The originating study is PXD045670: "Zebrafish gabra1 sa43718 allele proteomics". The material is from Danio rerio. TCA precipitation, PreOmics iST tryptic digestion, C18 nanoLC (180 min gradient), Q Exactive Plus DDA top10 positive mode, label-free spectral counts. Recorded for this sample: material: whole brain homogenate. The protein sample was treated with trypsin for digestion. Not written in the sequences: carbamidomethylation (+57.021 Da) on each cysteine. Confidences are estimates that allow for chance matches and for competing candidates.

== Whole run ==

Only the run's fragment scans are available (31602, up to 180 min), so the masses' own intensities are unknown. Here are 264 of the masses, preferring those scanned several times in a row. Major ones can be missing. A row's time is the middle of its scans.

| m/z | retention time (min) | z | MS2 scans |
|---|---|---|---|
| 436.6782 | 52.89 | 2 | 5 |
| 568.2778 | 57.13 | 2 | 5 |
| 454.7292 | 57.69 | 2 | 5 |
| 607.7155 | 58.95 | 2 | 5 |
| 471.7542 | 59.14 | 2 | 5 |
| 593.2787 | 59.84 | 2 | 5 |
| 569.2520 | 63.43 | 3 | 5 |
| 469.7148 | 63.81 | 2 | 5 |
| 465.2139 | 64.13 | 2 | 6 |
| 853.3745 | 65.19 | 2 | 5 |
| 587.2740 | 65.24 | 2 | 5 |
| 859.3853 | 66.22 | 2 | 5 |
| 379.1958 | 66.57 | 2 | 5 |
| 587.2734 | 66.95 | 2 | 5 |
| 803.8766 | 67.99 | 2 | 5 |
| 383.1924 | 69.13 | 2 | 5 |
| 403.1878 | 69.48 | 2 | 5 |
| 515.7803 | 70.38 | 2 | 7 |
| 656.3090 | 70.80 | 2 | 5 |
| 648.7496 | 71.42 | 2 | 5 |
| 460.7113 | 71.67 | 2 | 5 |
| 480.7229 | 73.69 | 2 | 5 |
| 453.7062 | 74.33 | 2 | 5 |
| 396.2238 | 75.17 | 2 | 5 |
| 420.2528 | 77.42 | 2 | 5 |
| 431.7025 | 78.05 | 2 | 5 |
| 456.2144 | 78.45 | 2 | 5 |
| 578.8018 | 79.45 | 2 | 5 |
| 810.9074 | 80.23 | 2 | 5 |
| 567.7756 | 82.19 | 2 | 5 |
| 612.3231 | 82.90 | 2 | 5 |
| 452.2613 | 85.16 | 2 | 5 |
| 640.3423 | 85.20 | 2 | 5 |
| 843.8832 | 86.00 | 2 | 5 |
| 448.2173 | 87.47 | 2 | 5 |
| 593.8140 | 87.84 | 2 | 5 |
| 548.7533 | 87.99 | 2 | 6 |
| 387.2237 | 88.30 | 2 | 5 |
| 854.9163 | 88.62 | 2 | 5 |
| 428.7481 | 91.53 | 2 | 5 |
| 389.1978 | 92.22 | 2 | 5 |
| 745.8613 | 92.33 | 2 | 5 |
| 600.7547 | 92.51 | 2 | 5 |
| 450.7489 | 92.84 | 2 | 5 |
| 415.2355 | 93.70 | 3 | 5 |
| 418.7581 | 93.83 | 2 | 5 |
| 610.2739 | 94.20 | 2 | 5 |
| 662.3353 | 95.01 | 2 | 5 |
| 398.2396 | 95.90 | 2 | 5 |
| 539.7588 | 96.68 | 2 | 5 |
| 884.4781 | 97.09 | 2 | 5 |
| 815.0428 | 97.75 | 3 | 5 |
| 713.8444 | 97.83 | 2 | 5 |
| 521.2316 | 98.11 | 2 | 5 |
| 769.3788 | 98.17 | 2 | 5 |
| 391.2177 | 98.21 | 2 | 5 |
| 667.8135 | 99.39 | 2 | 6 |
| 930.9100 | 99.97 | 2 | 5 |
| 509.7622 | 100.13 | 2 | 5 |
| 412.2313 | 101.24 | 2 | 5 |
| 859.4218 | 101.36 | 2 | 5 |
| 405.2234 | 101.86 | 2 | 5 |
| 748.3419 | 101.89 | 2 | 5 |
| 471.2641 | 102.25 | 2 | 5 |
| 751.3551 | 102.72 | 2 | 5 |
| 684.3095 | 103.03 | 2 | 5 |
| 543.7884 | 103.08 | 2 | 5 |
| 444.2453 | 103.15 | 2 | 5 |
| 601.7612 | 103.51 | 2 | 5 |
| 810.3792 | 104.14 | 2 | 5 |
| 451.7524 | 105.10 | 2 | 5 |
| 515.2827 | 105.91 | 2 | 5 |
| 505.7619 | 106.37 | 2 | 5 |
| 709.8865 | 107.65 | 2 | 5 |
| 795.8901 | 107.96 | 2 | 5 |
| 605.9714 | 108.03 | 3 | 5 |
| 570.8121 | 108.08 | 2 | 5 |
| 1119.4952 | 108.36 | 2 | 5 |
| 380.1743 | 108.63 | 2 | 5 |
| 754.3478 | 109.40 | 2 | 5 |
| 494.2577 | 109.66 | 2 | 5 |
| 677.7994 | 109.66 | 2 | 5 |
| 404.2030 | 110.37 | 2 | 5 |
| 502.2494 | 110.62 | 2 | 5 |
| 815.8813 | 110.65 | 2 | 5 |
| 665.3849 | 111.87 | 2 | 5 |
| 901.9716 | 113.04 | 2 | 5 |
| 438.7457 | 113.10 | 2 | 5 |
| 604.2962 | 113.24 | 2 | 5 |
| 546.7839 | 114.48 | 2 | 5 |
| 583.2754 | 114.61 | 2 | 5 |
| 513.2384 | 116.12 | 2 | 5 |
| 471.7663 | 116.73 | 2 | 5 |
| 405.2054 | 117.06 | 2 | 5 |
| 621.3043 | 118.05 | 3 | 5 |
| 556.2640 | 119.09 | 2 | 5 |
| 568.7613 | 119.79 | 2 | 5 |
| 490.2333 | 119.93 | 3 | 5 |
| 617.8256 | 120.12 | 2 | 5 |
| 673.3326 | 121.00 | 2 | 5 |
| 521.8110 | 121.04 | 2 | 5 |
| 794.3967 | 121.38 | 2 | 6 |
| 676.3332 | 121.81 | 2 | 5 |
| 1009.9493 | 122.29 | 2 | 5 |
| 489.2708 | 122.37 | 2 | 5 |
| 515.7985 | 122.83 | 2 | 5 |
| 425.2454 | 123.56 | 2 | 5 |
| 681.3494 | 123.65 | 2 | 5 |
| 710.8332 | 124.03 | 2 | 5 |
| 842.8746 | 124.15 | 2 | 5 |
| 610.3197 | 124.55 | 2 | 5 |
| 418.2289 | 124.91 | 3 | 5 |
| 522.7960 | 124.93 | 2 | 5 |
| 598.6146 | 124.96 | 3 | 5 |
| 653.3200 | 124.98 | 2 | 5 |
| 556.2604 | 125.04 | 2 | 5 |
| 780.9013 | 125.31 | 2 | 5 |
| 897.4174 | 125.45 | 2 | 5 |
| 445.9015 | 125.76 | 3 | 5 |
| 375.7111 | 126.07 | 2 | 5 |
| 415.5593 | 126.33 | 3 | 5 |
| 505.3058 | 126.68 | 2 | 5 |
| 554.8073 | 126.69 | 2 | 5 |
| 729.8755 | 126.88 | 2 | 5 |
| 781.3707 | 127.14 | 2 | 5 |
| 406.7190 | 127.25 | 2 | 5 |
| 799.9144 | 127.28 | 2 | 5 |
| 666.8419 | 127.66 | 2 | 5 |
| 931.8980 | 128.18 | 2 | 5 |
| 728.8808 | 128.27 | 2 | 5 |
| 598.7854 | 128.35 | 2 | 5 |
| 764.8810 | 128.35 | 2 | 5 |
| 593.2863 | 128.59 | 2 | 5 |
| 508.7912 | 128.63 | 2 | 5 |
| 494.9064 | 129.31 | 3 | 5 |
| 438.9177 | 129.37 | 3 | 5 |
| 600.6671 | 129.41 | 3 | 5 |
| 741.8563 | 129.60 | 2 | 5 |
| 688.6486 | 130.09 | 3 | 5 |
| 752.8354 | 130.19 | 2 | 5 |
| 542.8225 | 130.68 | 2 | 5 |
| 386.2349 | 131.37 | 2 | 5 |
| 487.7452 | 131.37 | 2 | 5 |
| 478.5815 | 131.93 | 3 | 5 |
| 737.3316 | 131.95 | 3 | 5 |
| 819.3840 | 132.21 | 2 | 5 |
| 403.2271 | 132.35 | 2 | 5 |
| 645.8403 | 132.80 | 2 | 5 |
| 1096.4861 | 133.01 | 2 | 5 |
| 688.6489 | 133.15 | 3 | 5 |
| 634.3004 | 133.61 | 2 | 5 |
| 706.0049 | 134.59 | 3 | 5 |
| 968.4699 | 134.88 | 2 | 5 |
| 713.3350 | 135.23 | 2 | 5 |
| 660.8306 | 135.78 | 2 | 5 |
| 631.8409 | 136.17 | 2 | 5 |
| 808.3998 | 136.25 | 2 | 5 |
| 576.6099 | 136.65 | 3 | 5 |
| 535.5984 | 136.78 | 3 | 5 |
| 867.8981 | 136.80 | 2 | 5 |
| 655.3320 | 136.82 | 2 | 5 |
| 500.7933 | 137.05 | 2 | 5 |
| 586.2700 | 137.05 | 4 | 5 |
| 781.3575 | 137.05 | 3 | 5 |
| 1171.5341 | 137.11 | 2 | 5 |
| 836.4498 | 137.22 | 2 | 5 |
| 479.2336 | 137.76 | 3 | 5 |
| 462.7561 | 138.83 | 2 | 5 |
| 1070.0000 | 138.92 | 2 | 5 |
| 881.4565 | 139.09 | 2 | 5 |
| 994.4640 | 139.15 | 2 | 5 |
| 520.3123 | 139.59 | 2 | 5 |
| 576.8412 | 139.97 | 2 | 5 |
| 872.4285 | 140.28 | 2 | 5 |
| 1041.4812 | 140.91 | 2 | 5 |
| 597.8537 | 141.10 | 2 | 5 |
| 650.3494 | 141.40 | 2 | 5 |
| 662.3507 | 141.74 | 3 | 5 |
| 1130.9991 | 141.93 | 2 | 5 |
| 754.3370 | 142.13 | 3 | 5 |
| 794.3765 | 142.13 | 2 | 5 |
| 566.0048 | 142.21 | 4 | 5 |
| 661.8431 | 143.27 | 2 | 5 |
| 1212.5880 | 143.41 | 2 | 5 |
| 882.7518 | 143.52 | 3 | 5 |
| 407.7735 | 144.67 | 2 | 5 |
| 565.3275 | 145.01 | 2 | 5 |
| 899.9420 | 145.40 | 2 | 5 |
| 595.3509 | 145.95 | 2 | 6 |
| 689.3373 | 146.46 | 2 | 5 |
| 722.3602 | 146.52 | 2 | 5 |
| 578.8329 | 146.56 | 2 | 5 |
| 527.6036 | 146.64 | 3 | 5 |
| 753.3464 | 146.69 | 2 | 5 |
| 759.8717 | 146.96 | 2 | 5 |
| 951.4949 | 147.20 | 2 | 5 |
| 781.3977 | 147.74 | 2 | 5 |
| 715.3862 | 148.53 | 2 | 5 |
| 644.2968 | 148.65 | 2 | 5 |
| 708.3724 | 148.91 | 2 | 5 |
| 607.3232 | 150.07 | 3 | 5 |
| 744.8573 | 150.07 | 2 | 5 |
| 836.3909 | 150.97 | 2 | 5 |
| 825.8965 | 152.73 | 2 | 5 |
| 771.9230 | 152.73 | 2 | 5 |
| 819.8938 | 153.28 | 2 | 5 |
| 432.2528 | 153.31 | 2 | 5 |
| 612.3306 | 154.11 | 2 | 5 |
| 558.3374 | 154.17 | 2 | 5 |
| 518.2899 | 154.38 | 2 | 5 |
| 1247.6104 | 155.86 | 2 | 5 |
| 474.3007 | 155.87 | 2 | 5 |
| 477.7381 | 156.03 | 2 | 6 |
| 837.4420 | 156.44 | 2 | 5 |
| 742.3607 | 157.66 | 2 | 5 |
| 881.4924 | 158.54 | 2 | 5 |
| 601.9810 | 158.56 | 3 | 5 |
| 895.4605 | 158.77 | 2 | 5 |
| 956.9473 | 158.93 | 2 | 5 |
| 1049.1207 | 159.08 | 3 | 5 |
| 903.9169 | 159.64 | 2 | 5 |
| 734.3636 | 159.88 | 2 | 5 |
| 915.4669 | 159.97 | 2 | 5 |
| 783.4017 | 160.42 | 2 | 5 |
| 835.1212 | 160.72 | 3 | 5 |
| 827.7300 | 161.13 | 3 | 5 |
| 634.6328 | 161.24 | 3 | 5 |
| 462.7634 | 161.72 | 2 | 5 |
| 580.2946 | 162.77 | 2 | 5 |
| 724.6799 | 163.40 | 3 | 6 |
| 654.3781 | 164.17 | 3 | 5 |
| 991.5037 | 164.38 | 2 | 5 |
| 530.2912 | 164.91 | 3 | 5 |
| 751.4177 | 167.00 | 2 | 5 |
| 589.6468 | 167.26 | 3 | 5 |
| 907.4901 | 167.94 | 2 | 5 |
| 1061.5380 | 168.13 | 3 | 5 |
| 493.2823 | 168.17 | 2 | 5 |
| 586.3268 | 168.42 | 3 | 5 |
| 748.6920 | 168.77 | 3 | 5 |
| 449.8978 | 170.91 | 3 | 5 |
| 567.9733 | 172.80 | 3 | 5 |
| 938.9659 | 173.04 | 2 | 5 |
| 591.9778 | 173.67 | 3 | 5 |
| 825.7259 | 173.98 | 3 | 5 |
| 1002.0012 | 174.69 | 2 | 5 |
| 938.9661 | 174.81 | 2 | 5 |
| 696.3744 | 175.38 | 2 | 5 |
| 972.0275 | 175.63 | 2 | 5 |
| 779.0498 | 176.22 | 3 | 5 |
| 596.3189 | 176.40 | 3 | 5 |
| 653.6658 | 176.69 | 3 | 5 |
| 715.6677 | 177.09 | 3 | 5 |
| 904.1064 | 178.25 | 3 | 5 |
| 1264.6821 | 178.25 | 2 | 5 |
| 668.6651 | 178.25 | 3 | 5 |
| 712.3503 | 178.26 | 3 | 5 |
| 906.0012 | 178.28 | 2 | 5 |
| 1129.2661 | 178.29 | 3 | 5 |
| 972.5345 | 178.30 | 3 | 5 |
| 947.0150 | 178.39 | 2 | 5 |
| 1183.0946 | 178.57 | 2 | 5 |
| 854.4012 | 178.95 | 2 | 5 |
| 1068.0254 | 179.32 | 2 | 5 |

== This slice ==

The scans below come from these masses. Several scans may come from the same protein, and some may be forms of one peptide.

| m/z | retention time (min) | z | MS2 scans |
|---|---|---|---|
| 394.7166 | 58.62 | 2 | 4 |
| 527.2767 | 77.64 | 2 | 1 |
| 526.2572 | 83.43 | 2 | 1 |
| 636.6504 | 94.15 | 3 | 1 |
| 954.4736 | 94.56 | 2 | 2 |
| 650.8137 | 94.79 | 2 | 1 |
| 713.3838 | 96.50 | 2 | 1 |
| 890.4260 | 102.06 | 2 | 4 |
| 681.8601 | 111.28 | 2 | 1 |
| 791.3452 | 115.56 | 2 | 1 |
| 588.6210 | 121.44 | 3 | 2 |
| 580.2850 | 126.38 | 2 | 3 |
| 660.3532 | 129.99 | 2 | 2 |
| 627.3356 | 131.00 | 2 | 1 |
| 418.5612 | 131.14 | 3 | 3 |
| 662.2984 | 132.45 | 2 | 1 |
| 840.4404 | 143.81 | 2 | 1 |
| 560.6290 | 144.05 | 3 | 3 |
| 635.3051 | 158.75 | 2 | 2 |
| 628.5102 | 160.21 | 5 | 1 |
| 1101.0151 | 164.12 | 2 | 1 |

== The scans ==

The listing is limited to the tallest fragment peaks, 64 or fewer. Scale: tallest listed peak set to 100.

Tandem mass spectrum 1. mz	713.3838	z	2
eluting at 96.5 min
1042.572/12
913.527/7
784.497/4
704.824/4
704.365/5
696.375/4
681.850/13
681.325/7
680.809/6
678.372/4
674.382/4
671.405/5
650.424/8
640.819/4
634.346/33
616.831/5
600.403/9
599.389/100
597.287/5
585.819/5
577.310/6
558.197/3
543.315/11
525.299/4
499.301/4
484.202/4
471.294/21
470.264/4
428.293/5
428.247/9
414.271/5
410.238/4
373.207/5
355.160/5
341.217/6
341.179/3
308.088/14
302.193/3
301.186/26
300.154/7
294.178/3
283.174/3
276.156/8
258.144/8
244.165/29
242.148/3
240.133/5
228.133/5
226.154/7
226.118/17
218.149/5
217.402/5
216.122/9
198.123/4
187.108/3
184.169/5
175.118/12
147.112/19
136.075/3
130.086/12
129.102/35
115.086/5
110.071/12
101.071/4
What it could be:
1. ASPQEEIKPAVEK | 0.99
Protein: Uncharacterized protein prr33 (prr33, A0A8M2BAA1)
Labelled peaks: 147.112 is y1+ | 276.156 is y2+ | 543.315 is y5+ | 671.405 is y6+ | 784.497 is y7+ | 913.527 is y8+ | 1042.572 is y9+ | 585.819 is y10++ | 634.346 is y11++ | 129.102 is y1-H2O+ | 130.086 is y1-NH3+ | 258.144 is y2-H2O+ | 428.247 is y4-H2O+ | 525.299 is y5-H2O+ | 577.310 is y10-NH3++ | 228.133 is a3+ | 300.154 is int. AVE | 355.160 is int. PQE | 484.202 is int. PQEE | 597.287 is int. PQEEI | 101.071 is imm Q

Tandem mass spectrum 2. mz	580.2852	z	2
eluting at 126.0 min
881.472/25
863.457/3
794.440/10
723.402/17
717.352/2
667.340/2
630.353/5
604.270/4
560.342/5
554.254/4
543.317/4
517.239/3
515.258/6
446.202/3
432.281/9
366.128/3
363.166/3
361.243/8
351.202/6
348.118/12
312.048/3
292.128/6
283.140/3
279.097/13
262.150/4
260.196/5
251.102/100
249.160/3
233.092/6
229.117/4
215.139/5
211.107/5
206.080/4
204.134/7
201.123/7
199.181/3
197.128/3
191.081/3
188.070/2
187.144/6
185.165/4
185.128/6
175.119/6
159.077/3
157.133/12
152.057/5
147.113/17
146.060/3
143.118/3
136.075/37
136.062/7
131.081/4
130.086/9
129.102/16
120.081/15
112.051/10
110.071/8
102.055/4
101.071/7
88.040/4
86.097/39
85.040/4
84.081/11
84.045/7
What it could be:
1. DYSAYQATIK | 0.99
Protein: Keratin 15 (krt15, B0UYS0) (or a close relative)
Labelled peaks: 147.113 is y1+ | 260.196 is y2+ | 361.243 is y3+ | 432.281 is y4+ | 560.342 is y5+ | 723.402 is y6+ | 794.440 is y7+ | 881.472 is y8+ | 279.097 is b2+ | 366.128 is b3+ | 129.102 is y1-H2O+ | 130.086 is y1-NH3+ | 543.317 is y5-NH3+ | 863.457 is y8-H2O+ | 348.118 is b3-H2O+ | 88.040 is a1+ | 251.102 is a2+ | 131.081 is int. SA-CO | 159.077 is int. SA | 187.144 is int. TI-CO | 197.128 is int. TI-H2O | 215.139 is int. TI | 292.128 is int. YQ | 363.166 is int. AYQ | 84.045 is imm Q-NH3 | 84.081 is imm K-NH3 | 86.097 is imm L/I | 101.071 is imm Q | 136.075 is imm Y

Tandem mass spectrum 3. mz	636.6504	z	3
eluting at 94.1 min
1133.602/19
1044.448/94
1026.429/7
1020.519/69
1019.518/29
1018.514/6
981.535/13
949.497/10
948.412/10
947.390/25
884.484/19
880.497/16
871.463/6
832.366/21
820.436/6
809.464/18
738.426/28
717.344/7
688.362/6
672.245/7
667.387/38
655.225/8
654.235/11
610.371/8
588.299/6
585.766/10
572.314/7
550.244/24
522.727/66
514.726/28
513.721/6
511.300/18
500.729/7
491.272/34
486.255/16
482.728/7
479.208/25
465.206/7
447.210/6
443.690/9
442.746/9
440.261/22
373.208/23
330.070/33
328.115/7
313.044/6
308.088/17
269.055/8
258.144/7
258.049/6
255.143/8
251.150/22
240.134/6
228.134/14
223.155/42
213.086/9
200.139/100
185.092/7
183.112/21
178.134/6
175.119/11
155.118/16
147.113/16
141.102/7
What it could be:
1. KAAHDTDM[Oxidation]AAAAAGVAPAPR | 0.99
Protein: Guanine nucleotide-binding protein G(I)/G(S)/G(T) subunit beta-3b isoform X1 (gnb3b, A0AC58HXX6)
Labelled peaks: 175.119 is y1+ | 440.261 is y4+ | 511.300 is y5+ | 610.371 is y6+ | 667.387 is y7+ | 738.426 is y8+ | 809.464 is y9+ | 880.497 is y10+ | 200.139 is b2+ | 443.690 is b8++ | 479.208 is b9++ | 514.726 is b10++ | 550.244 is b11++ | 585.766 is b12++ | 255.143 is y2-NH3+ | 183.112 is b2-NH3+ | 240.134 is int. APA
Probably mixed in: NLPDDENTPEK, charge 2, m/z 636.29; its peaks: 147.113 is y1+ | 228.134 is b2+ | 373.208 is y3+ | 588.299 is y5+ | 717.344 is y6+ | 832.366 is y7+ | 947.390 is y8+ | 1044.448 is y9+

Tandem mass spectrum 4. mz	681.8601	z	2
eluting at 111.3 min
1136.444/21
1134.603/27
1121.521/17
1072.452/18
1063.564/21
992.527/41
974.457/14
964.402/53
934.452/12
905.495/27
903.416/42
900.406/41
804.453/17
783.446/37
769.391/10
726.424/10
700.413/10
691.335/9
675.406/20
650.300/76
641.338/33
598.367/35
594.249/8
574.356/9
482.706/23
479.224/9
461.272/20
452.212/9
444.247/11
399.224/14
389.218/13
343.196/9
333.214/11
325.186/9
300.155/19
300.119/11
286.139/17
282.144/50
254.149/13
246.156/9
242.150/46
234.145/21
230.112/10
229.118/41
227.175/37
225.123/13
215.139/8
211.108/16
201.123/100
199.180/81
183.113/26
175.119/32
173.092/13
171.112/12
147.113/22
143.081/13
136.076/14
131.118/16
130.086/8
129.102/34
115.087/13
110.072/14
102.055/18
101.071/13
What it could be:
1. EVAASTETIQVSK | 0.99
Protein: Keratin 15 (krt15, B0UYS0) (or a close relative)
Labelled peaks: 147.113 is y1+ | 234.145 is y2+ | 333.214 is y3+ | 461.272 is y4+ | 574.356 is y5+ | 675.406 is y6+ | 804.453 is y7+ | 905.495 is y8+ | 992.527 is y9+ | 1063.564 is y10+ | 1134.603 is y11+ | 229.118 is b2+ | 300.155 is b3+ | 129.102 is y1-H2O+ | 130.086 is y1-NH3+ | 444.247 is y4-NH3+ | 211.108 is b2-H2O+ | 282.144 is b3-H2O+ | 102.055 is a1+ | 201.123 is a2+ | 230.112 is int. AAS | 325.186 is int. TIQ-H2O | 343.196 is int. TIQ | 101.071 is imm Q
Probably mixed in: IQFAPDNTGSGQK, charge 2, m/z 681.83; its peaks: 242.150 is b2+ | 389.218 is b3+ | 691.335 is y7+ | 903.416 is y9+ | 974.457 is y10+ | 1121.521 is y11+

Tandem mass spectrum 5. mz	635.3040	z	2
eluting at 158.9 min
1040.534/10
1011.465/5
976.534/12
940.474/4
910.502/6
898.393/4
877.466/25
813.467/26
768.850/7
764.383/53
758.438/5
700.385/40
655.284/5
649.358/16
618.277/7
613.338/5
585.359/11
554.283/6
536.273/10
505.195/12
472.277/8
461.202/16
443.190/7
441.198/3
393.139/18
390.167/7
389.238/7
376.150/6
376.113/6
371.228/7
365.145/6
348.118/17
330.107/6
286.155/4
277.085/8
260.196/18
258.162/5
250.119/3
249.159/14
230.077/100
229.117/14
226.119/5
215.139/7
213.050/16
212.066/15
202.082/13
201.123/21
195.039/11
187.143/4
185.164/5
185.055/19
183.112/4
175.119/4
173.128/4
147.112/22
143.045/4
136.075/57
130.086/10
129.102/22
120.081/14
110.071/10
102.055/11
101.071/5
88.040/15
What it could be:
1. DNYIDLM[Oxidation]ELK | 0.99
Protein: EF-hand domain family, member D2 (efhd2, Q1LVD7)
Labelled peaks: 147.112 is y1+ | 260.196 is y2+ | 389.238 is y3+ | 536.273 is y4+ | 649.358 is y5+ | 764.383 is y6+ | 877.466 is y7+ | 1040.534 is y8+ | 230.077 is b2+ | 393.139 is b3+ | 129.102 is y1-H2O+ | 130.086 is y1-NH3+ | 371.228 is y3-H2O+ | 472.277 is y4-CH4SO+ | 585.359 is y5-CH4SO+ | 700.385 is y6-CH4SO+ | 813.467 is y7-CH4SO+ | 976.534 is y8-CH4SO+ | 212.066 is b2-H2O+ | 213.050 is b2-NH3+ | 376.113 is b3-NH3+ | 88.040 is a1+ | 202.082 is a2+ | 365.145 is a3+ | 201.123 is int. ID-CO | 229.117 is int. ID | 277.085 is int. M[Oxidation]E | 376.150 is int. DLM[Oxidation] | 390.167 is int. LM[Oxidation]E | 505.195 is int. DLM[Oxidation]E | 102.055 is imm E | 136.075 is imm Y

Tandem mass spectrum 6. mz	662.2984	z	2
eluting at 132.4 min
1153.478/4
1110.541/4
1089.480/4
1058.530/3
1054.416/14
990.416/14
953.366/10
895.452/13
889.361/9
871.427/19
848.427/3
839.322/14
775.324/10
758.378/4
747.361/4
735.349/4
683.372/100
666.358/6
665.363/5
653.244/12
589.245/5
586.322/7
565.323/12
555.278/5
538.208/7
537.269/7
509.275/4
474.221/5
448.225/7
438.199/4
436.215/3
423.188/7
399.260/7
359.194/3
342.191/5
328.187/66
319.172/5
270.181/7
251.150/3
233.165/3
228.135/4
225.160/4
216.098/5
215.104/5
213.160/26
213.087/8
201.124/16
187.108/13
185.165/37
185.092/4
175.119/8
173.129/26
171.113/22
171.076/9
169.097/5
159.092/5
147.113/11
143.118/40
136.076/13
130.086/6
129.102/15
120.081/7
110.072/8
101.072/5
What it could be:
1. GEPGM[Oxidation]M[Oxidation]GFPGRR | 0.60
Protein: Uncharacterized protein col4a2 (col4a2, A0A8M6Z838), if the peptide is right
Labelled peaks: 175.119 is y1+ | 839.322 is b8+ | 120.081 is imm F
Probably mixed in: IVDVPDPPENVK, charge 2, m/z 661.35; its peaks: 147.113 is y1+ | 213.160 is b2+ | 328.187 is b3+ | 586.322 is y5+ | 683.372 is y6+ | 895.452 is y8+

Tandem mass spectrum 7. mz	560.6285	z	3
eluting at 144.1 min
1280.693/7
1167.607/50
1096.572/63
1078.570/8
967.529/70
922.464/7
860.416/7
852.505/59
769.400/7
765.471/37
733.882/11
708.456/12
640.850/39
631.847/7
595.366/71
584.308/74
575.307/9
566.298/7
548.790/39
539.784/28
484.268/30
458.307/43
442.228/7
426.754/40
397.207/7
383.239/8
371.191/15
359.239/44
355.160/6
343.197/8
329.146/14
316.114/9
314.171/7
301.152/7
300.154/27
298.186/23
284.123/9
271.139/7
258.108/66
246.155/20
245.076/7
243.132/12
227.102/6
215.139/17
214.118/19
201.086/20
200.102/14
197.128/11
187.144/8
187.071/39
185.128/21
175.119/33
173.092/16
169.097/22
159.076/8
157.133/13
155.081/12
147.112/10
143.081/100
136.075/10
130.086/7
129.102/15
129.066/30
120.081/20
What it could be:
1. AAAGELAEDSGLHVLAR | 0.99
Protein: EF-hand domain family, member D2 (efhd2, Q1LVD7)
Labelled peaks: 175.119 is y1+ | 246.155 is y2+ | 359.239 is y3+ | 458.307 is y4+ | 595.366 is y5+ | 298.186 is y5++ | 708.456 is y6+ | 765.471 is y7+ | 383.239 is y7++ | 852.505 is y8+ | 426.754 is y8++ | 967.529 is y9+ | 484.268 is y9++ | 1096.572 is y10+ | 548.790 is y10++ | 1167.607 is y11+ | 1280.693 is y12+ | 640.850 is y12++ | 733.882 is y14++ | 769.400 is y15++ | 143.081 is b2+ | 214.118 is b3+ | 271.139 is b4+ | 584.308 is b7+ | 1078.570 is y10-H2O+ | 539.784 is y10-H2O++ | 575.307 is y11-H2O++ | 631.847 is y12-H2O++ | 129.066 is int. AG | 157.133 is int. LA-CO | 159.076 is int. GE-CO | 173.092 is int. AE-CO | 185.128 is int. LA | 187.071 is int. GE | 200.102 is int. AAG | 201.086 is int. AE | 215.139 is int. EL-CO | 243.132 is int. EL | 245.076 is int. ED | 258.108 is int. AGE | 300.154 is int. GEL | 314.171 is int. ELA | 316.114 is int. AED | 329.146 is int. AAGE | 371.191 is int. AGEL

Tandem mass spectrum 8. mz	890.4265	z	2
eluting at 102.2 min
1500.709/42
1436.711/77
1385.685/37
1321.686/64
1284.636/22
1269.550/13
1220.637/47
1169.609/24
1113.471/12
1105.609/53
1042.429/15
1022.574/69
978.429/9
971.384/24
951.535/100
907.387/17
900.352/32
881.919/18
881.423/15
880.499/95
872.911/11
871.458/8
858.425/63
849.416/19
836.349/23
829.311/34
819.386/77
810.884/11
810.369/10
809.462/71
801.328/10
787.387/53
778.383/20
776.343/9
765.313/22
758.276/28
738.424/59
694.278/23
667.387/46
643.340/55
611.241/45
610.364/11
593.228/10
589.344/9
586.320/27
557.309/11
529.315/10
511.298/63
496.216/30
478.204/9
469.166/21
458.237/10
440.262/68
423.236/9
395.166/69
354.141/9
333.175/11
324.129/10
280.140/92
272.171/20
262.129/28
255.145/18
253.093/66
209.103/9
Compared with scan 3, the neutral mass is about 128.09 Da lighter. Shared peaks include that scan's y4+, y5+, y6+, y7+, y8+, y9+ and y10+.
What it could be:
1. AAHDTDM[Oxidation]AAAAAGVAPAPR | 0.99
Protein: Guanine nucleotide-binding protein G(I)/G(S)/G(T) subunit beta-3b isoform X1 (gnb3b, A0AC58HXX6)
Labelled peaks: 272.171 is y2+ | 440.262 is y4+ | 511.298 is y5+ | 610.364 is y6+ | 667.387 is y7+ | 738.424 is y8+ | 809.462 is y9+ | 880.499 is y10+ | 951.535 is y11+ | 1022.574 is y12+ | 1169.609 is y13+ | 1284.636 is y14+ | 1385.685 is y15+ | 1500.709 is y16+ | 819.386 is y17++ | 280.140 is b3+ | 395.166 is b4+ | 496.216 is b5+ | 611.241 is b6+ | 758.276 is b7+ | 829.311 is b8+ | 900.352 is b9+ | 971.384 is b10+ | 1042.429 is b11+ | 1113.471 is b12+ | 1269.550 is b14+ | 255.145 is y2-NH3+ | 423.236 is y4-NH3+ | 1105.609 is y13-CH4SO+ | 1220.637 is y14-CH4SO+ | 1321.686 is y15-CH4SO+ | 1436.711 is y16-CH4SO+ | 787.387 is y17-CH4SO++ | 262.129 is b3-H2O+ | 478.204 is b5-H2O+ | 593.228 is b6-H2O+ | 694.278 is b7-CH4SO+ | 765.313 is b8-CH4SO+ | 836.349 is b9-CH4SO+ | 907.387 is b10-CH4SO+ | 978.429 is b11-CH4SO+ | 858.425 is p-CH4SO++ | 881.423 is p-H2O++ | 881.919 is p-NH3++ | 209.103 is int. AH | 253.093 is int. HD | 324.129 is int. AHD | 354.141 is int. HDT | 469.166 is int. HDTD

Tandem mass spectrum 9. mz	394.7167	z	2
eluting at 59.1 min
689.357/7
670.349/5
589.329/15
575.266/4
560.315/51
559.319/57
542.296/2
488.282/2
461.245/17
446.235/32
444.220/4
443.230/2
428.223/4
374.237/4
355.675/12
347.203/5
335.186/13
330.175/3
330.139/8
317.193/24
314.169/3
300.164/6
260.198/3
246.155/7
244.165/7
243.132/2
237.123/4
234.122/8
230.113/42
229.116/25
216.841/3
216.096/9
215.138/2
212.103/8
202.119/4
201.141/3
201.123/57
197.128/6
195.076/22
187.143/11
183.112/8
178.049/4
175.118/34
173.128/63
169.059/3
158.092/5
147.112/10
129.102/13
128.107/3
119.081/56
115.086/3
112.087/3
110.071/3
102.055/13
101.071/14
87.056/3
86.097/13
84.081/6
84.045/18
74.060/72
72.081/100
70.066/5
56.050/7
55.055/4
What it could be:
1. TQIEAAR | 0.98
Protein: Guanine nucleotide-binding protein G(I)/G(S)/G(T) subunit beta-3b isoform X1 (gnb3b, A0AC58HXX6)
Labelled peaks: 175.118 is y1+ | 246.155 is y2+ | 317.193 is y3+ | 446.235 is y4+ | 559.319 is y5+ | 230.113 is b2+ | 158.092 is y1-NH3+ | 300.164 is y3-NH3+ | 428.223 is y4-H2O+ | 542.296 is y5-NH3+ | 670.349 is y6-NH3+ | 335.186 is y6-H2O++ | 212.103 is b2-H2O+ | 74.060 is a1+ | 202.119 is a2+ | 314.169 is int. IEA | 84.045 is imm E-H2O | 86.097 is imm L/I | 101.071 is imm Q | 102.055 is imm E | 112.087 is imm R-NH3

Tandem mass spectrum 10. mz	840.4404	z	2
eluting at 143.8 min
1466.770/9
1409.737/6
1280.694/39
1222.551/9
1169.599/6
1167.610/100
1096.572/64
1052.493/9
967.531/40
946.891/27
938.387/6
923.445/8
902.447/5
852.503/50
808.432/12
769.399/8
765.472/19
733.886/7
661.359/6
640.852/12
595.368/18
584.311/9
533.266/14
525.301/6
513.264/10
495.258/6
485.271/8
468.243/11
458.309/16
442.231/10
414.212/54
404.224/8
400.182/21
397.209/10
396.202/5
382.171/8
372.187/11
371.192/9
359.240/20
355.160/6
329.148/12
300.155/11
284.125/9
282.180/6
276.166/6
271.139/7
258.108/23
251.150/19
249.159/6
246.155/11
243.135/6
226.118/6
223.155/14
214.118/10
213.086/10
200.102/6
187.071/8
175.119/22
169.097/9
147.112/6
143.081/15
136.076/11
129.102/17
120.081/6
Same neutral mass as scan 7, in a different charge state and at about the same time. The peaks in common include scan 7's y8+, y9+, y10+, y11+, y12+, y12++, y14++ and y15++.
What it could be:
1. AAAGELAEDSGLHVLAR | 0.99
Protein: EF-hand domain family, member D2 (efhd2, Q1LVD7)
Labelled peaks: 175.119 is y1+ | 246.155 is y2+ | 359.240 is y3+ | 458.309 is y4+ | 595.368 is y5+ | 765.472 is y7+ | 852.503 is y8+ | 967.531 is y9+ | 1096.572 is y10+ | 1167.610 is y11+ | 1280.694 is y12+ | 640.852 is y12++ | 1409.737 is y13+ | 1466.770 is y14+ | 733.886 is y14++ | 769.399 is y15++ | 143.081 is b2+ | 214.118 is b3+ | 271.139 is b4+ | 400.182 is b5+ | 513.264 is b6+ | 382.171 is b5-H2O+ | 495.258 is b6-H2O+ | 372.187 is a5+ | 485.271 is a6+ | 187.071 is int. GE | 200.102 is int. AAG | 223.155 is int. LH-CO | 243.135 is int. EL | 251.150 is int. LH | 258.108 is int. AGE | 300.155 is int. GEL | 329.148 is int. AAGE | 371.192 is int. AGEL

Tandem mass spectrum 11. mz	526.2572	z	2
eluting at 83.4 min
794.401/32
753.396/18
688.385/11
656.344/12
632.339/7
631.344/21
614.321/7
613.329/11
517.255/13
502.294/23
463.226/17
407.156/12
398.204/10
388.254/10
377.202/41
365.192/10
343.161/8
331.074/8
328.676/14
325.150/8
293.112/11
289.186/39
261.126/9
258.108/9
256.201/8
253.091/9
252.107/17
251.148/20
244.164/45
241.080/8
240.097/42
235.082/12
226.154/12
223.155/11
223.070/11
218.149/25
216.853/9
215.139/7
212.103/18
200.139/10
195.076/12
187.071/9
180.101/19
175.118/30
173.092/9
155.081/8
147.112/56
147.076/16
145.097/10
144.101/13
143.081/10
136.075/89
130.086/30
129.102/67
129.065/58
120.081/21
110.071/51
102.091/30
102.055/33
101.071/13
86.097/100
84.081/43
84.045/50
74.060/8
What it could be:
1. EQYENVAAK | 0.99
Protein: Keratin 15 (krt15, B0UYS0) (or a close relative)
Labelled peaks: 147.112 is y1+ | 218.149 is y2+ | 289.186 is y3+ | 388.254 is y4+ | 502.294 is y5+ | 631.344 is y6+ | 794.401 is y7+ | 258.108 is b2+ | 129.102 is y1-H2O+ | 130.086 is y1-NH3+ | 200.139 is y2-H2O+ | 613.329 is y6-H2O+ | 240.097 is b2-H2O+ | 241.080 is b2-NH3+ | 102.055 is a1+ | 325.150 is int. ENV-H2O | 343.161 is int. ENV | 407.156 is int. YEN | 84.045 is imm E-H2O | 84.081 is imm K-NH3 | 101.071 is imm Q | 136.075 is imm Y

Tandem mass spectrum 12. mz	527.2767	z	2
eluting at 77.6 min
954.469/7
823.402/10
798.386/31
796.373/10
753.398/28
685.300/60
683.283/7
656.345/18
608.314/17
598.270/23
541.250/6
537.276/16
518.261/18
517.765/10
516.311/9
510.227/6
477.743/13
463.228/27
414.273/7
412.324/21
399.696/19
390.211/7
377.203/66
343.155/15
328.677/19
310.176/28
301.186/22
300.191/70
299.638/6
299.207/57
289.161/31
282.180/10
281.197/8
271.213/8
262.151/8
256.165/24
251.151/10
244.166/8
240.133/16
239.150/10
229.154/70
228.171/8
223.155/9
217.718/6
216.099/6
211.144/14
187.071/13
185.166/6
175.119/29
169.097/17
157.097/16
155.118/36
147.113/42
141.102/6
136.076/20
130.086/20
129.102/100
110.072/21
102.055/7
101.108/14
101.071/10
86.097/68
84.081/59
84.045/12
What it could be:
1. VGVLSGHDNR | 0.99
Protein: Guanine nucleotide-binding protein G(I)/G(S)/G(T) subunit beta-3b isoform X1 (gnb3b, A0AC58HXX6)
Labelled peaks: 175.119 is y1+ | 289.161 is y2+ | 541.250 is y4+ | 598.270 is y5+ | 299.638 is y5++ | 685.300 is y6+ | 343.155 is y6++ | 798.386 is y7+ | 399.696 is y7++ | 954.469 is y9+ | 477.743 is y9++ | 157.097 is b2+ | 256.165 is b3+ | 129.102 is a2+ | 228.171 is a3+ | 282.180 is int. VLS-H2O | 300.191 is int. VLS | 86.097 is imm L/I | 110.072 is imm H

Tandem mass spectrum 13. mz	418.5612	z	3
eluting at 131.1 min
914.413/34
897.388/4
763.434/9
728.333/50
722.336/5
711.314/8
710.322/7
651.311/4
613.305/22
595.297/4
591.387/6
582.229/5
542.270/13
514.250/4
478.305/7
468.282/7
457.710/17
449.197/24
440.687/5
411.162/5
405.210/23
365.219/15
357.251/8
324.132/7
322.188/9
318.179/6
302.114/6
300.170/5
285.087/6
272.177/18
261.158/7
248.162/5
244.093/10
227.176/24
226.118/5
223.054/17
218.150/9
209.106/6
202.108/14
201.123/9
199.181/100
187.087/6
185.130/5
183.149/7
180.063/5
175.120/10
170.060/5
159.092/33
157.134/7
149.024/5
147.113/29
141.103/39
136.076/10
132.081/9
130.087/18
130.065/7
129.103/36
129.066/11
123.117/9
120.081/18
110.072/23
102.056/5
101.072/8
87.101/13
What it could be:
1. LLIWDAHSGNK | 0.99
Protein: Guanine nucleotide-binding protein G(I)/G(S)/G(T) subunit beta-3b isoform X1 (gnb3b, A0AC58HXX6)
Labelled peaks: 147.113 is y1+ | 261.158 is y2+ | 318.179 is y3+ | 405.210 is y4+ | 542.270 is y5+ | 613.305 is y6+ | 728.333 is y7+ | 914.413 is y8+ | 457.710 is y8++ | 514.250 is y9++ | 227.176 is b2+ | 129.103 is y1-H2O+ | 130.087 is y1-NH3+ | 595.297 is y6-H2O+ | 710.322 is y7-H2O+ | 897.388 is y8-NH3+ | 449.197 is y8-NH3++ | 199.181 is a2+ | 272.177 is int. IW-CO | 300.170 is int. IW | 302.114 is int. WD | 324.132 is int. DAH | 411.162 is int. DAHS | 110.072 is imm H | 159.092 is imm W

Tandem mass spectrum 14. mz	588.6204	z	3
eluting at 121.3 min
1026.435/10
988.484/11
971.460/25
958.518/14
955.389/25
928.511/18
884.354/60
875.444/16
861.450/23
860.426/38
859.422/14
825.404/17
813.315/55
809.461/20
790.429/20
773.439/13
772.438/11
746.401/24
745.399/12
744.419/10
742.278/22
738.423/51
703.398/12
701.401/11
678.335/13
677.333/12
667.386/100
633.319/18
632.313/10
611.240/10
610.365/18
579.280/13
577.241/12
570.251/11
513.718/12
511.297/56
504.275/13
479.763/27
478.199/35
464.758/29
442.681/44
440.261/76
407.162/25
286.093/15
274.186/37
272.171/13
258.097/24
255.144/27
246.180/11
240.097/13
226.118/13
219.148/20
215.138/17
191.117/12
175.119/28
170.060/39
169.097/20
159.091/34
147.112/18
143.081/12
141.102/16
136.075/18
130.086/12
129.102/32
Compared with scan 8, this peptide measures about 16.00 Da lighter. The peaks in common include scan 8's b6+, y2+, y4+, y5+, y6+, y7+, y8+ and y9+. Moved by the same mass: that scan's b7+ to 742.278, b8+ to 813.315, b9+ to 884.354, b10+ to 955.389, b11+ to 1026.435.
What it could be:
1. AAHDTDMAAAAAGVAPAPR | 0.99
Protein: Guanine nucleotide-binding protein G(I)/G(S)/G(T) subunit beta-3b isoform X1 (gnb3b, A0AC58HXX6)
Labelled peaks: 175.119 is y1+ | 272.171 is y2+ | 440.261 is y4+ | 511.297 is y5+ | 610.365 is y6+ | 667.386 is y7+ | 738.423 is y8+ | 809.461 is y9+ | 143.081 is b2+ | 611.240 is b6+ | 742.278 is b7+ | 813.315 is b8+ | 407.162 is b8++ | 884.354 is b9+ | 442.681 is b9++ | 955.389 is b10+ | 478.199 is b10++ | 1026.435 is b11+ | 513.718 is b11++ | 255.144 is y2-NH3+ | 141.102 is int. AP-CO | 169.097 is int. AP

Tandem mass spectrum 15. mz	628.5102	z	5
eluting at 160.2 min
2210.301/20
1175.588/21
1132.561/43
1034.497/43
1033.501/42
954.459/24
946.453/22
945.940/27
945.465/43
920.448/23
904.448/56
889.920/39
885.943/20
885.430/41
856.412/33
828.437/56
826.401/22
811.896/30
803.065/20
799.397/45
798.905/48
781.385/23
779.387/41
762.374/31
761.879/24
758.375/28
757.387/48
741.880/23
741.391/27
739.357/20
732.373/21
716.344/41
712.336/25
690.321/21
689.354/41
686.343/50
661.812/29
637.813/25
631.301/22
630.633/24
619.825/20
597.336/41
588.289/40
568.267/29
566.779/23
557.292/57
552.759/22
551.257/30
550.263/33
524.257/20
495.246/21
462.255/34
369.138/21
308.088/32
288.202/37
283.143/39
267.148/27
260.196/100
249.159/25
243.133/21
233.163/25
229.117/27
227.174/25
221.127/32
What it could be:
1. QAGEVTFADAHRPNLNEGVVEFASHSDLK | 0.90
Protein: Serine/arginine-rich splicing factor 5 (srsf5b, Q6DHJ0)
Labelled peaks: 260.196 is y2+ | 462.255 is y4+ | 686.343 is y6+ | 757.387 is y7+ | 904.448 is y8+ | 1033.501 is y9+ | 1132.561 is y10+ | 566.779 is y10++ | 885.430 is y24+++ | 954.459 is b18++ | 369.138 is b4-NH3+ | 568.267 is b6-H2O+ | 739.357 is b14-NH3++ | 945.465 is b18-H2O++ | 945.940 is b18-NH3++ | 1034.497 is y9+ iso1

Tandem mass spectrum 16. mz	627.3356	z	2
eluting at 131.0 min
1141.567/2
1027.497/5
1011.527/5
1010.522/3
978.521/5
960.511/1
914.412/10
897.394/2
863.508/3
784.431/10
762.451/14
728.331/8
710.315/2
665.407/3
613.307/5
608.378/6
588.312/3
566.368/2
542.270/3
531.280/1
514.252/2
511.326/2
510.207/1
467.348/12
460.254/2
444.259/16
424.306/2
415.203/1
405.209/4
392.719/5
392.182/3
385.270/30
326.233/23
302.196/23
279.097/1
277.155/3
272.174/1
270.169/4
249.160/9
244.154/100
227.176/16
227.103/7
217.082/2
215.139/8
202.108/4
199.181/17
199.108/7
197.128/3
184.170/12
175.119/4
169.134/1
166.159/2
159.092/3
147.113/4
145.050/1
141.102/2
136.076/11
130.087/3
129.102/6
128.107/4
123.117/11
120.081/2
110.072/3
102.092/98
The same neutral mass as scan 13, in a different charge state and at about the same time. The peaks in common include that scan's b2+, y1+, y4+, y5+, y6+, y7+, y8+ and y9++.
What it could be:
1. LLIWDAHSGNK | 0.99
Protein: Guanine nucleotide-binding protein G(I)/G(S)/G(T) subunit beta-3b isoform X1 (gnb3b, A0AC58HXX6)
Labelled peaks: 147.113 is y1+ | 405.209 is y4+ | 542.270 is y5+ | 613.307 is y6+ | 728.331 is y7+ | 914.412 is y8+ | 1027.497 is y9+ | 514.252 is y9++ | 227.176 is b2+ | 129.102 is y1-H2O+ | 130.087 is y1-NH3+ | 897.394 is y8-NH3+ | 199.181 is a2+ | 110.072 is imm H | 159.092 is imm W
Probably mixed in: IYDTPGPPGPIK, charge 2, m/z 627.84; its peaks: 277.155 is b2+ | 392.182 is b3+ | 511.326 is y5+ | 608.378 is y6+ | 762.451 is y8+ | 978.521 is y10+

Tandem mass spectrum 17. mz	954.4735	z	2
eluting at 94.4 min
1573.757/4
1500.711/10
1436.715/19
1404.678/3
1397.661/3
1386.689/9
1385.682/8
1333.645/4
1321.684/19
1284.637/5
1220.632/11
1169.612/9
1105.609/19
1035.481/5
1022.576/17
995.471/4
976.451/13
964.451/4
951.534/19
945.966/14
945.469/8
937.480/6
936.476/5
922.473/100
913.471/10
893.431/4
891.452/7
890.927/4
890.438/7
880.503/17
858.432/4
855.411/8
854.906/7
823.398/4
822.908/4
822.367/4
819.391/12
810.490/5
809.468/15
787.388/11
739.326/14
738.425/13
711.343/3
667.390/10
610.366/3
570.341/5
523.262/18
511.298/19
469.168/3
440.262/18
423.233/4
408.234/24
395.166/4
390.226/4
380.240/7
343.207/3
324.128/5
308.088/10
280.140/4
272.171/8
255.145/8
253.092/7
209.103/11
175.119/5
The same neutral mass as scan 3, in a different charge state and at about the same time. Recurring here: scan 3's y1+, y4+, y5+, y6+, y7+, y8+, y9+ and y10+.
What it could be:
1. KAAHDTDM[Oxidation]AAAAAGVAPAPR | 0.99
Protein: Guanine nucleotide-binding protein G(I)/G(S)/G(T) subunit beta-3b isoform X1 (gnb3b, A0AC58HXX6)
Labelled peaks: 175.119 is y1+ | 272.171 is y2+ | 343.207 is y3+ | 440.262 is y4+ | 511.298 is y5+ | 610.366 is y6+ | 667.390 is y7+ | 738.425 is y8+ | 809.468 is y9+ | 880.503 is y10+ | 951.534 is y11+ | 1022.576 is y12+ | 1169.612 is y13+ | 1284.637 is y14+ | 1385.682 is y15+ | 1500.711 is y16+ | 819.391 is y17++ | 854.906 is y18++ | 890.438 is y19++ | 408.234 is b4+ | 523.262 is b5+ | 739.326 is b7+ | 1397.661 is b15+ | 255.145 is y2-NH3+ | 423.233 is y4-NH3+ | 1105.609 is y13-CH4SO+ | 1220.632 is y14-CH4SO+ | 1321.684 is y15-CH4SO+ | 1436.715 is y16-CH4SO+ | 787.388 is y17-CH4SO++ | 822.908 is y18-CH4SO++ | 858.432 is y19-CH4SO++ | 390.226 is b4-H2O+ | 964.451 is b10-CH4SO+ | 1035.481 is b11-CH4SO+ | 1333.645 is b15-CH4SO+ | 1404.678 is b16-CH4SO+ | 380.240 is a4+ | 711.343 is a7+ | 922.473 is p-CH4SO++ | 945.469 is p-H2O++ | 945.966 is p-NH3++ | 209.103 is int. AH | 253.092 is int. HD | 280.140 is int. AAH | 324.128 is int. AHD | 395.166 is int. AAHD | 469.168 is int. HDTD | 855.411 is y18++ iso1 | 1386.689 is y15+ iso1

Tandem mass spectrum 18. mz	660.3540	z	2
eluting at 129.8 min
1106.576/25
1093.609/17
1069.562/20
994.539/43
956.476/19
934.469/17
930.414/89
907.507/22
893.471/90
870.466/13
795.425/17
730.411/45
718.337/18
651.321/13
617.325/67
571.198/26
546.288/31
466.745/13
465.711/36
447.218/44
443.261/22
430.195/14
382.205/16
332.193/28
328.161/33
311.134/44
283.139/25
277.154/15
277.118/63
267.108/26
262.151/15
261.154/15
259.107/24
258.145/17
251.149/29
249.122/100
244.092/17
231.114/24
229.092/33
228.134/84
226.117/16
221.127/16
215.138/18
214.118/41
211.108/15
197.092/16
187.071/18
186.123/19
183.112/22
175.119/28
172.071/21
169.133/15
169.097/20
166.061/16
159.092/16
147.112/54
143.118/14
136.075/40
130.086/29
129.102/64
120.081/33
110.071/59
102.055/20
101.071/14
What it could be:
1. VNGGVYLAVDNAK | 0.99
Protein: Keratin 15 (krt15, B0UYS0) (or a close relative)
Labelled peaks: 147.112 is y1+ | 332.193 is y3+ | 447.218 is y4+ | 546.288 is y5+ | 617.325 is y6+ | 730.411 is y7+ | 893.471 is y8+ | 1106.576 is y11+ | 214.118 is b2+ | 328.161 is b4+ | 129.102 is y1-H2O+ | 130.086 is y1-NH3+ | 430.195 is y4-NH3+ | 197.092 is b2-NH3+ | 311.134 is b4-NH3+ | 186.123 is a2+ | 229.092 is int. NGG | 136.075 is imm Y

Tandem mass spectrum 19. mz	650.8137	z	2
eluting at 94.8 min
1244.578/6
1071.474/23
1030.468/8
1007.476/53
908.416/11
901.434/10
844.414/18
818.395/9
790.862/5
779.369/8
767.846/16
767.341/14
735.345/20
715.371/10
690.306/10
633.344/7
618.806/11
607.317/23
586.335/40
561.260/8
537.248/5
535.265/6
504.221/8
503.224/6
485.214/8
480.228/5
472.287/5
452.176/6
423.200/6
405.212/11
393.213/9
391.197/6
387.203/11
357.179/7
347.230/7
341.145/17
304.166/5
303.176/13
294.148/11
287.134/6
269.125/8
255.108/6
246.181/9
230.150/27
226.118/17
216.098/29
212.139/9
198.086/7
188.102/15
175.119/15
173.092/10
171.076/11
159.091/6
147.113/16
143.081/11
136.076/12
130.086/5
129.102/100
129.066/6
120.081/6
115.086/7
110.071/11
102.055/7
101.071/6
What it could be:
1. TKYENELTM[Oxidation]R | 0.90
Protein: Keratin 15 (krt15, B0UYS0) (or a close relative)
Labelled peaks: 175.119 is y1+ | 423.200 is y3+ | 779.369 is y6+ | 908.416 is y7+ | 1071.474 is y8+ | 230.150 is b2+ | 393.213 is b3+ | 472.287 is y4-CH4SO+ | 715.371 is y6-CH4SO+ | 844.414 is y7-CH4SO+ | 1007.476 is y8-CH4SO+ | 212.139 is b2-H2O+ | 102.055 is imm E | 136.076 is imm Y

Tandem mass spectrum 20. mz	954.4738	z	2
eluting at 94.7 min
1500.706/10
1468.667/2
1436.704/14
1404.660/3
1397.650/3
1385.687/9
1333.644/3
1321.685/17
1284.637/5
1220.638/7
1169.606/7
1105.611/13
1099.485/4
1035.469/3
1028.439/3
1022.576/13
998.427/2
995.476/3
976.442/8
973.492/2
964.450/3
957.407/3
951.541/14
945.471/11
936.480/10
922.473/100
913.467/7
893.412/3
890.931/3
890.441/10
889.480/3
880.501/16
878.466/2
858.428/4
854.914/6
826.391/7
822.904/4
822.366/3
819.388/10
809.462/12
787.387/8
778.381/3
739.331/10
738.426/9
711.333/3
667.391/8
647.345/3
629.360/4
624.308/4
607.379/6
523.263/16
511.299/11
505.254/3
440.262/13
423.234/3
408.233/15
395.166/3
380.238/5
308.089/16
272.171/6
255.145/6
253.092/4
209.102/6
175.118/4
Same precursor as scan 17 and at about the same time. Recurring here: that scan's y12+, y13+, y14+, y15+, y16+, y17++, y18++ and y19++.
What it could be:
1. KAAHDTDM[Oxidation]AAAAAGVAPAPR | 0.99
Protein: Guanine nucleotide-binding protein G(I)/G(S)/G(T) subunit beta-3b isoform X1 (gnb3b, A0AC58HXX6)
Labelled peaks: 175.118 is y1+ | 272.171 is y2+ | 440.262 is y4+ | 511.299 is y5+ | 667.391 is y7+ | 738.426 is y8+ | 809.462 is y9+ | 880.501 is y10+ | 951.541 is y11+ | 1022.576 is y12+ | 1169.606 is y13+ | 1284.637 is y14+ | 1385.687 is y15+ | 1500.706 is y16+ | 819.388 is y17++ | 854.914 is y18++ | 890.441 is y19++ | 408.233 is b4+ | 523.263 is b5+ | 624.308 is b6+ | 739.331 is b7+ | 957.407 is b9+ | 1028.439 is b10+ | 1099.485 is b11+ | 1397.650 is b15+ | 1468.667 is b16+ | 255.145 is y2-NH3+ | 423.234 is y4-NH3+ | 1105.611 is y13-CH4SO+ | 1220.638 is y14-CH4SO+ | 1321.685 is y15-CH4SO+ | 1436.704 is y16-CH4SO+ | 787.387 is y17-CH4SO++ | 822.904 is y18-CH4SO++ | 858.428 is y19-CH4SO++ | 505.254 is b5-H2O+ | 893.412 is b9-CH4SO+ | 964.450 is b10-CH4SO+ | 1333.644 is b15-CH4SO+ | 380.238 is a4+ | 922.473 is p-CH4SO++ | 945.471 is p-H2O++ | 209.102 is int. AH | 253.092 is int. HD | 395.166 is int. AAHD

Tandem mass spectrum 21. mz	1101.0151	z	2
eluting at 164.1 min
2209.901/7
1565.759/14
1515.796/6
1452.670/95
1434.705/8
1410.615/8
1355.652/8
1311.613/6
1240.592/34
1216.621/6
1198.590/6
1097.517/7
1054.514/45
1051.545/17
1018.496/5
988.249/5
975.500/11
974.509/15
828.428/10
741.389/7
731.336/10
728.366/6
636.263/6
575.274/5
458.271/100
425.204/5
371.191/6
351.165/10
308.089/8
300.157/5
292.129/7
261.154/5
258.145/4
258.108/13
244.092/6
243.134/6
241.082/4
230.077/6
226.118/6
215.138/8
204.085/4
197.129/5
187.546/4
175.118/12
What it could be:
1. ASGYQELPDWPESAPDPSVR | 0.90
Protein: AP-3 complex subunit beta-2 isoform X1 (ap3b2, A0AC58IX37)
Labelled peaks: 175.118 is y1+ | 458.271 is y4+ | 741.389 is y7+ | 828.428 is y8+ | 1054.514 is y10+ | 1240.592 is y11+ | 1452.670 is y13+ | 1565.759 is y14+ | 636.263 is b6+ | 731.336 is b7-H2O+ | 215.138 is int. EL-CO | 243.134 is int. EL | 258.108 is int. QE | 292.129 is int. YQ | 371.191 is int. QEL

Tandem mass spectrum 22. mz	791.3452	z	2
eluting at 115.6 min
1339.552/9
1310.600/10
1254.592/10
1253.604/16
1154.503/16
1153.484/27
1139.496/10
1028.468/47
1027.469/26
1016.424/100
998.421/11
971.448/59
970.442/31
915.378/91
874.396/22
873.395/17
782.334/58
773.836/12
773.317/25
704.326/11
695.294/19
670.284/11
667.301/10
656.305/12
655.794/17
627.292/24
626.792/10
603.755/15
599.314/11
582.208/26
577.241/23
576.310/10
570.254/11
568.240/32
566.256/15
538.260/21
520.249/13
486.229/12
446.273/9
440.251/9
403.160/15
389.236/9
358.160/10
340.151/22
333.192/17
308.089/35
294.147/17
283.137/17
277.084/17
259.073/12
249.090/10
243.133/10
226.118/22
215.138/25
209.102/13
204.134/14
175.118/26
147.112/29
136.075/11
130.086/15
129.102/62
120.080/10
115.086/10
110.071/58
What it could be:
1. ELDAHTGYLSCCR | 0.99
Protein: Guanine nucleotide-binding protein G(I)/G(S)/G(T) subunit beta-3b isoform X1 (gnb3b, A0AC58HXX6)
Labelled peaks: 175.118 is y1+ | 582.208 is y4+ | 695.294 is y5+ | 915.378 is y7+ | 1016.424 is y8+ | 1153.484 is y9+ | 577.241 is y9++ | 1339.552 is y11+ | 670.284 is y11++ | 243.133 is b2+ | 358.160 is b3+ | 566.256 is b5+ | 667.301 is b6+ | 998.421 is y8-H2O+ | 568.240 is y9-H2O++ | 603.755 is y10-H2O++ | 340.151 is b3-H2O+ | 215.138 is a2+ | 538.260 is a5+ | 782.334 is p-H2O++ | 209.102 is int. AH | 110.071 is imm H | 136.075 is imm Y

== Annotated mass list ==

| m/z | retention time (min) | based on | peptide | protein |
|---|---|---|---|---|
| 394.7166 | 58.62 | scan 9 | TQIEAAR | gnb3b |
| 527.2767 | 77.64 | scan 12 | VGVLSGHDNR | gnb3b |
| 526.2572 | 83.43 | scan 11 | EQYENVAAK | krt15 (or a close relative) |
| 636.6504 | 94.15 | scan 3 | KAAHDTDM[Oxidation]AAAAAGVAPAPR | gnb3b |
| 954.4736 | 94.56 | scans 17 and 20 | KAAHDTDM[Oxidation]AAAAAGVAPAPR | gnb3b |
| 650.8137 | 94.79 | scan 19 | TKYENELTM[Oxidation]R | krt15 (or a close relative) |
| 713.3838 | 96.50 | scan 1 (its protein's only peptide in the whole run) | ASPQEEIKPAVEK | prr33 (rests on one peptide) |
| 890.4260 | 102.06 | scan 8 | AAHDTDM[Oxidation]AAAAAGVAPAPR | gnb3b |
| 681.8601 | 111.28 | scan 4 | EVAASTETIQVSK | krt15 (or a close relative) |
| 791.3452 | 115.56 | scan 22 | ELDAHTGYLSCCR | gnb3b |
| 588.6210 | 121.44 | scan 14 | AAHDTDMAAAAAGVAPAPR | gnb3b |
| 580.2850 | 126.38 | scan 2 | DYSAYQATIK | krt15 (or a close relative) |
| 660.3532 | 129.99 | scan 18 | VNGGVYLAVDNAK | krt15 (or a close relative) |
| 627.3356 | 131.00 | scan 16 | LLIWDAHSGNK | gnb3b |
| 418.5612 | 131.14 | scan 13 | LLIWDAHSGNK | gnb3b |
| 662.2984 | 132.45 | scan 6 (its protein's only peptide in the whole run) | GEPGM[Oxidation]M[Oxidation]GFPGRR (uncertain) | col4a2, if the peptide is right (rests on one peptide) |
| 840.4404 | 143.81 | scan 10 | AAAGELAEDSGLHVLAR | efhd2 |
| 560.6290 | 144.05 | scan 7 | AAAGELAEDSGLHVLAR | efhd2 |
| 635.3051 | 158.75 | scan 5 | DNYIDLM[Oxidation]ELK | efhd2 |
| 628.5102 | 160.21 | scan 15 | QAGEVTFADAHRPNLNEGVVEFASHSDLK | srsf5b |
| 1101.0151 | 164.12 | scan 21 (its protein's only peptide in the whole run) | ASGYQELPDWPESAPDPSVR | ap3b2 (rests on one peptide) |

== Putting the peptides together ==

- Scans 2, 4, 11, 18 and 19: 5 peptides of Keratin 15 (krt15, B0UYS0). These scans cover residues 153-162, 174-186, 194-203, 281-289 and 308-320 of its 460 residues.
- Scans 3, 8, 9, 12, 13, 14, 16, 17, 20 and 22: 6 peptides of Guanine nucleotide-binding protein G(I)/G(S)/G(T) subunit beta-3b isoform X1 (gnb3b, A0AC58HXX6). These scans cover residues 16-42, 79-89, 136-148 and 303-312 of its 338 residues.
- Scans 5, 7 and 10: 2 peptides of EF-hand domain family, member D2 (efhd2, Q1LVD7). These scans cover residues 102-111 and 153-169 of its 233 residues.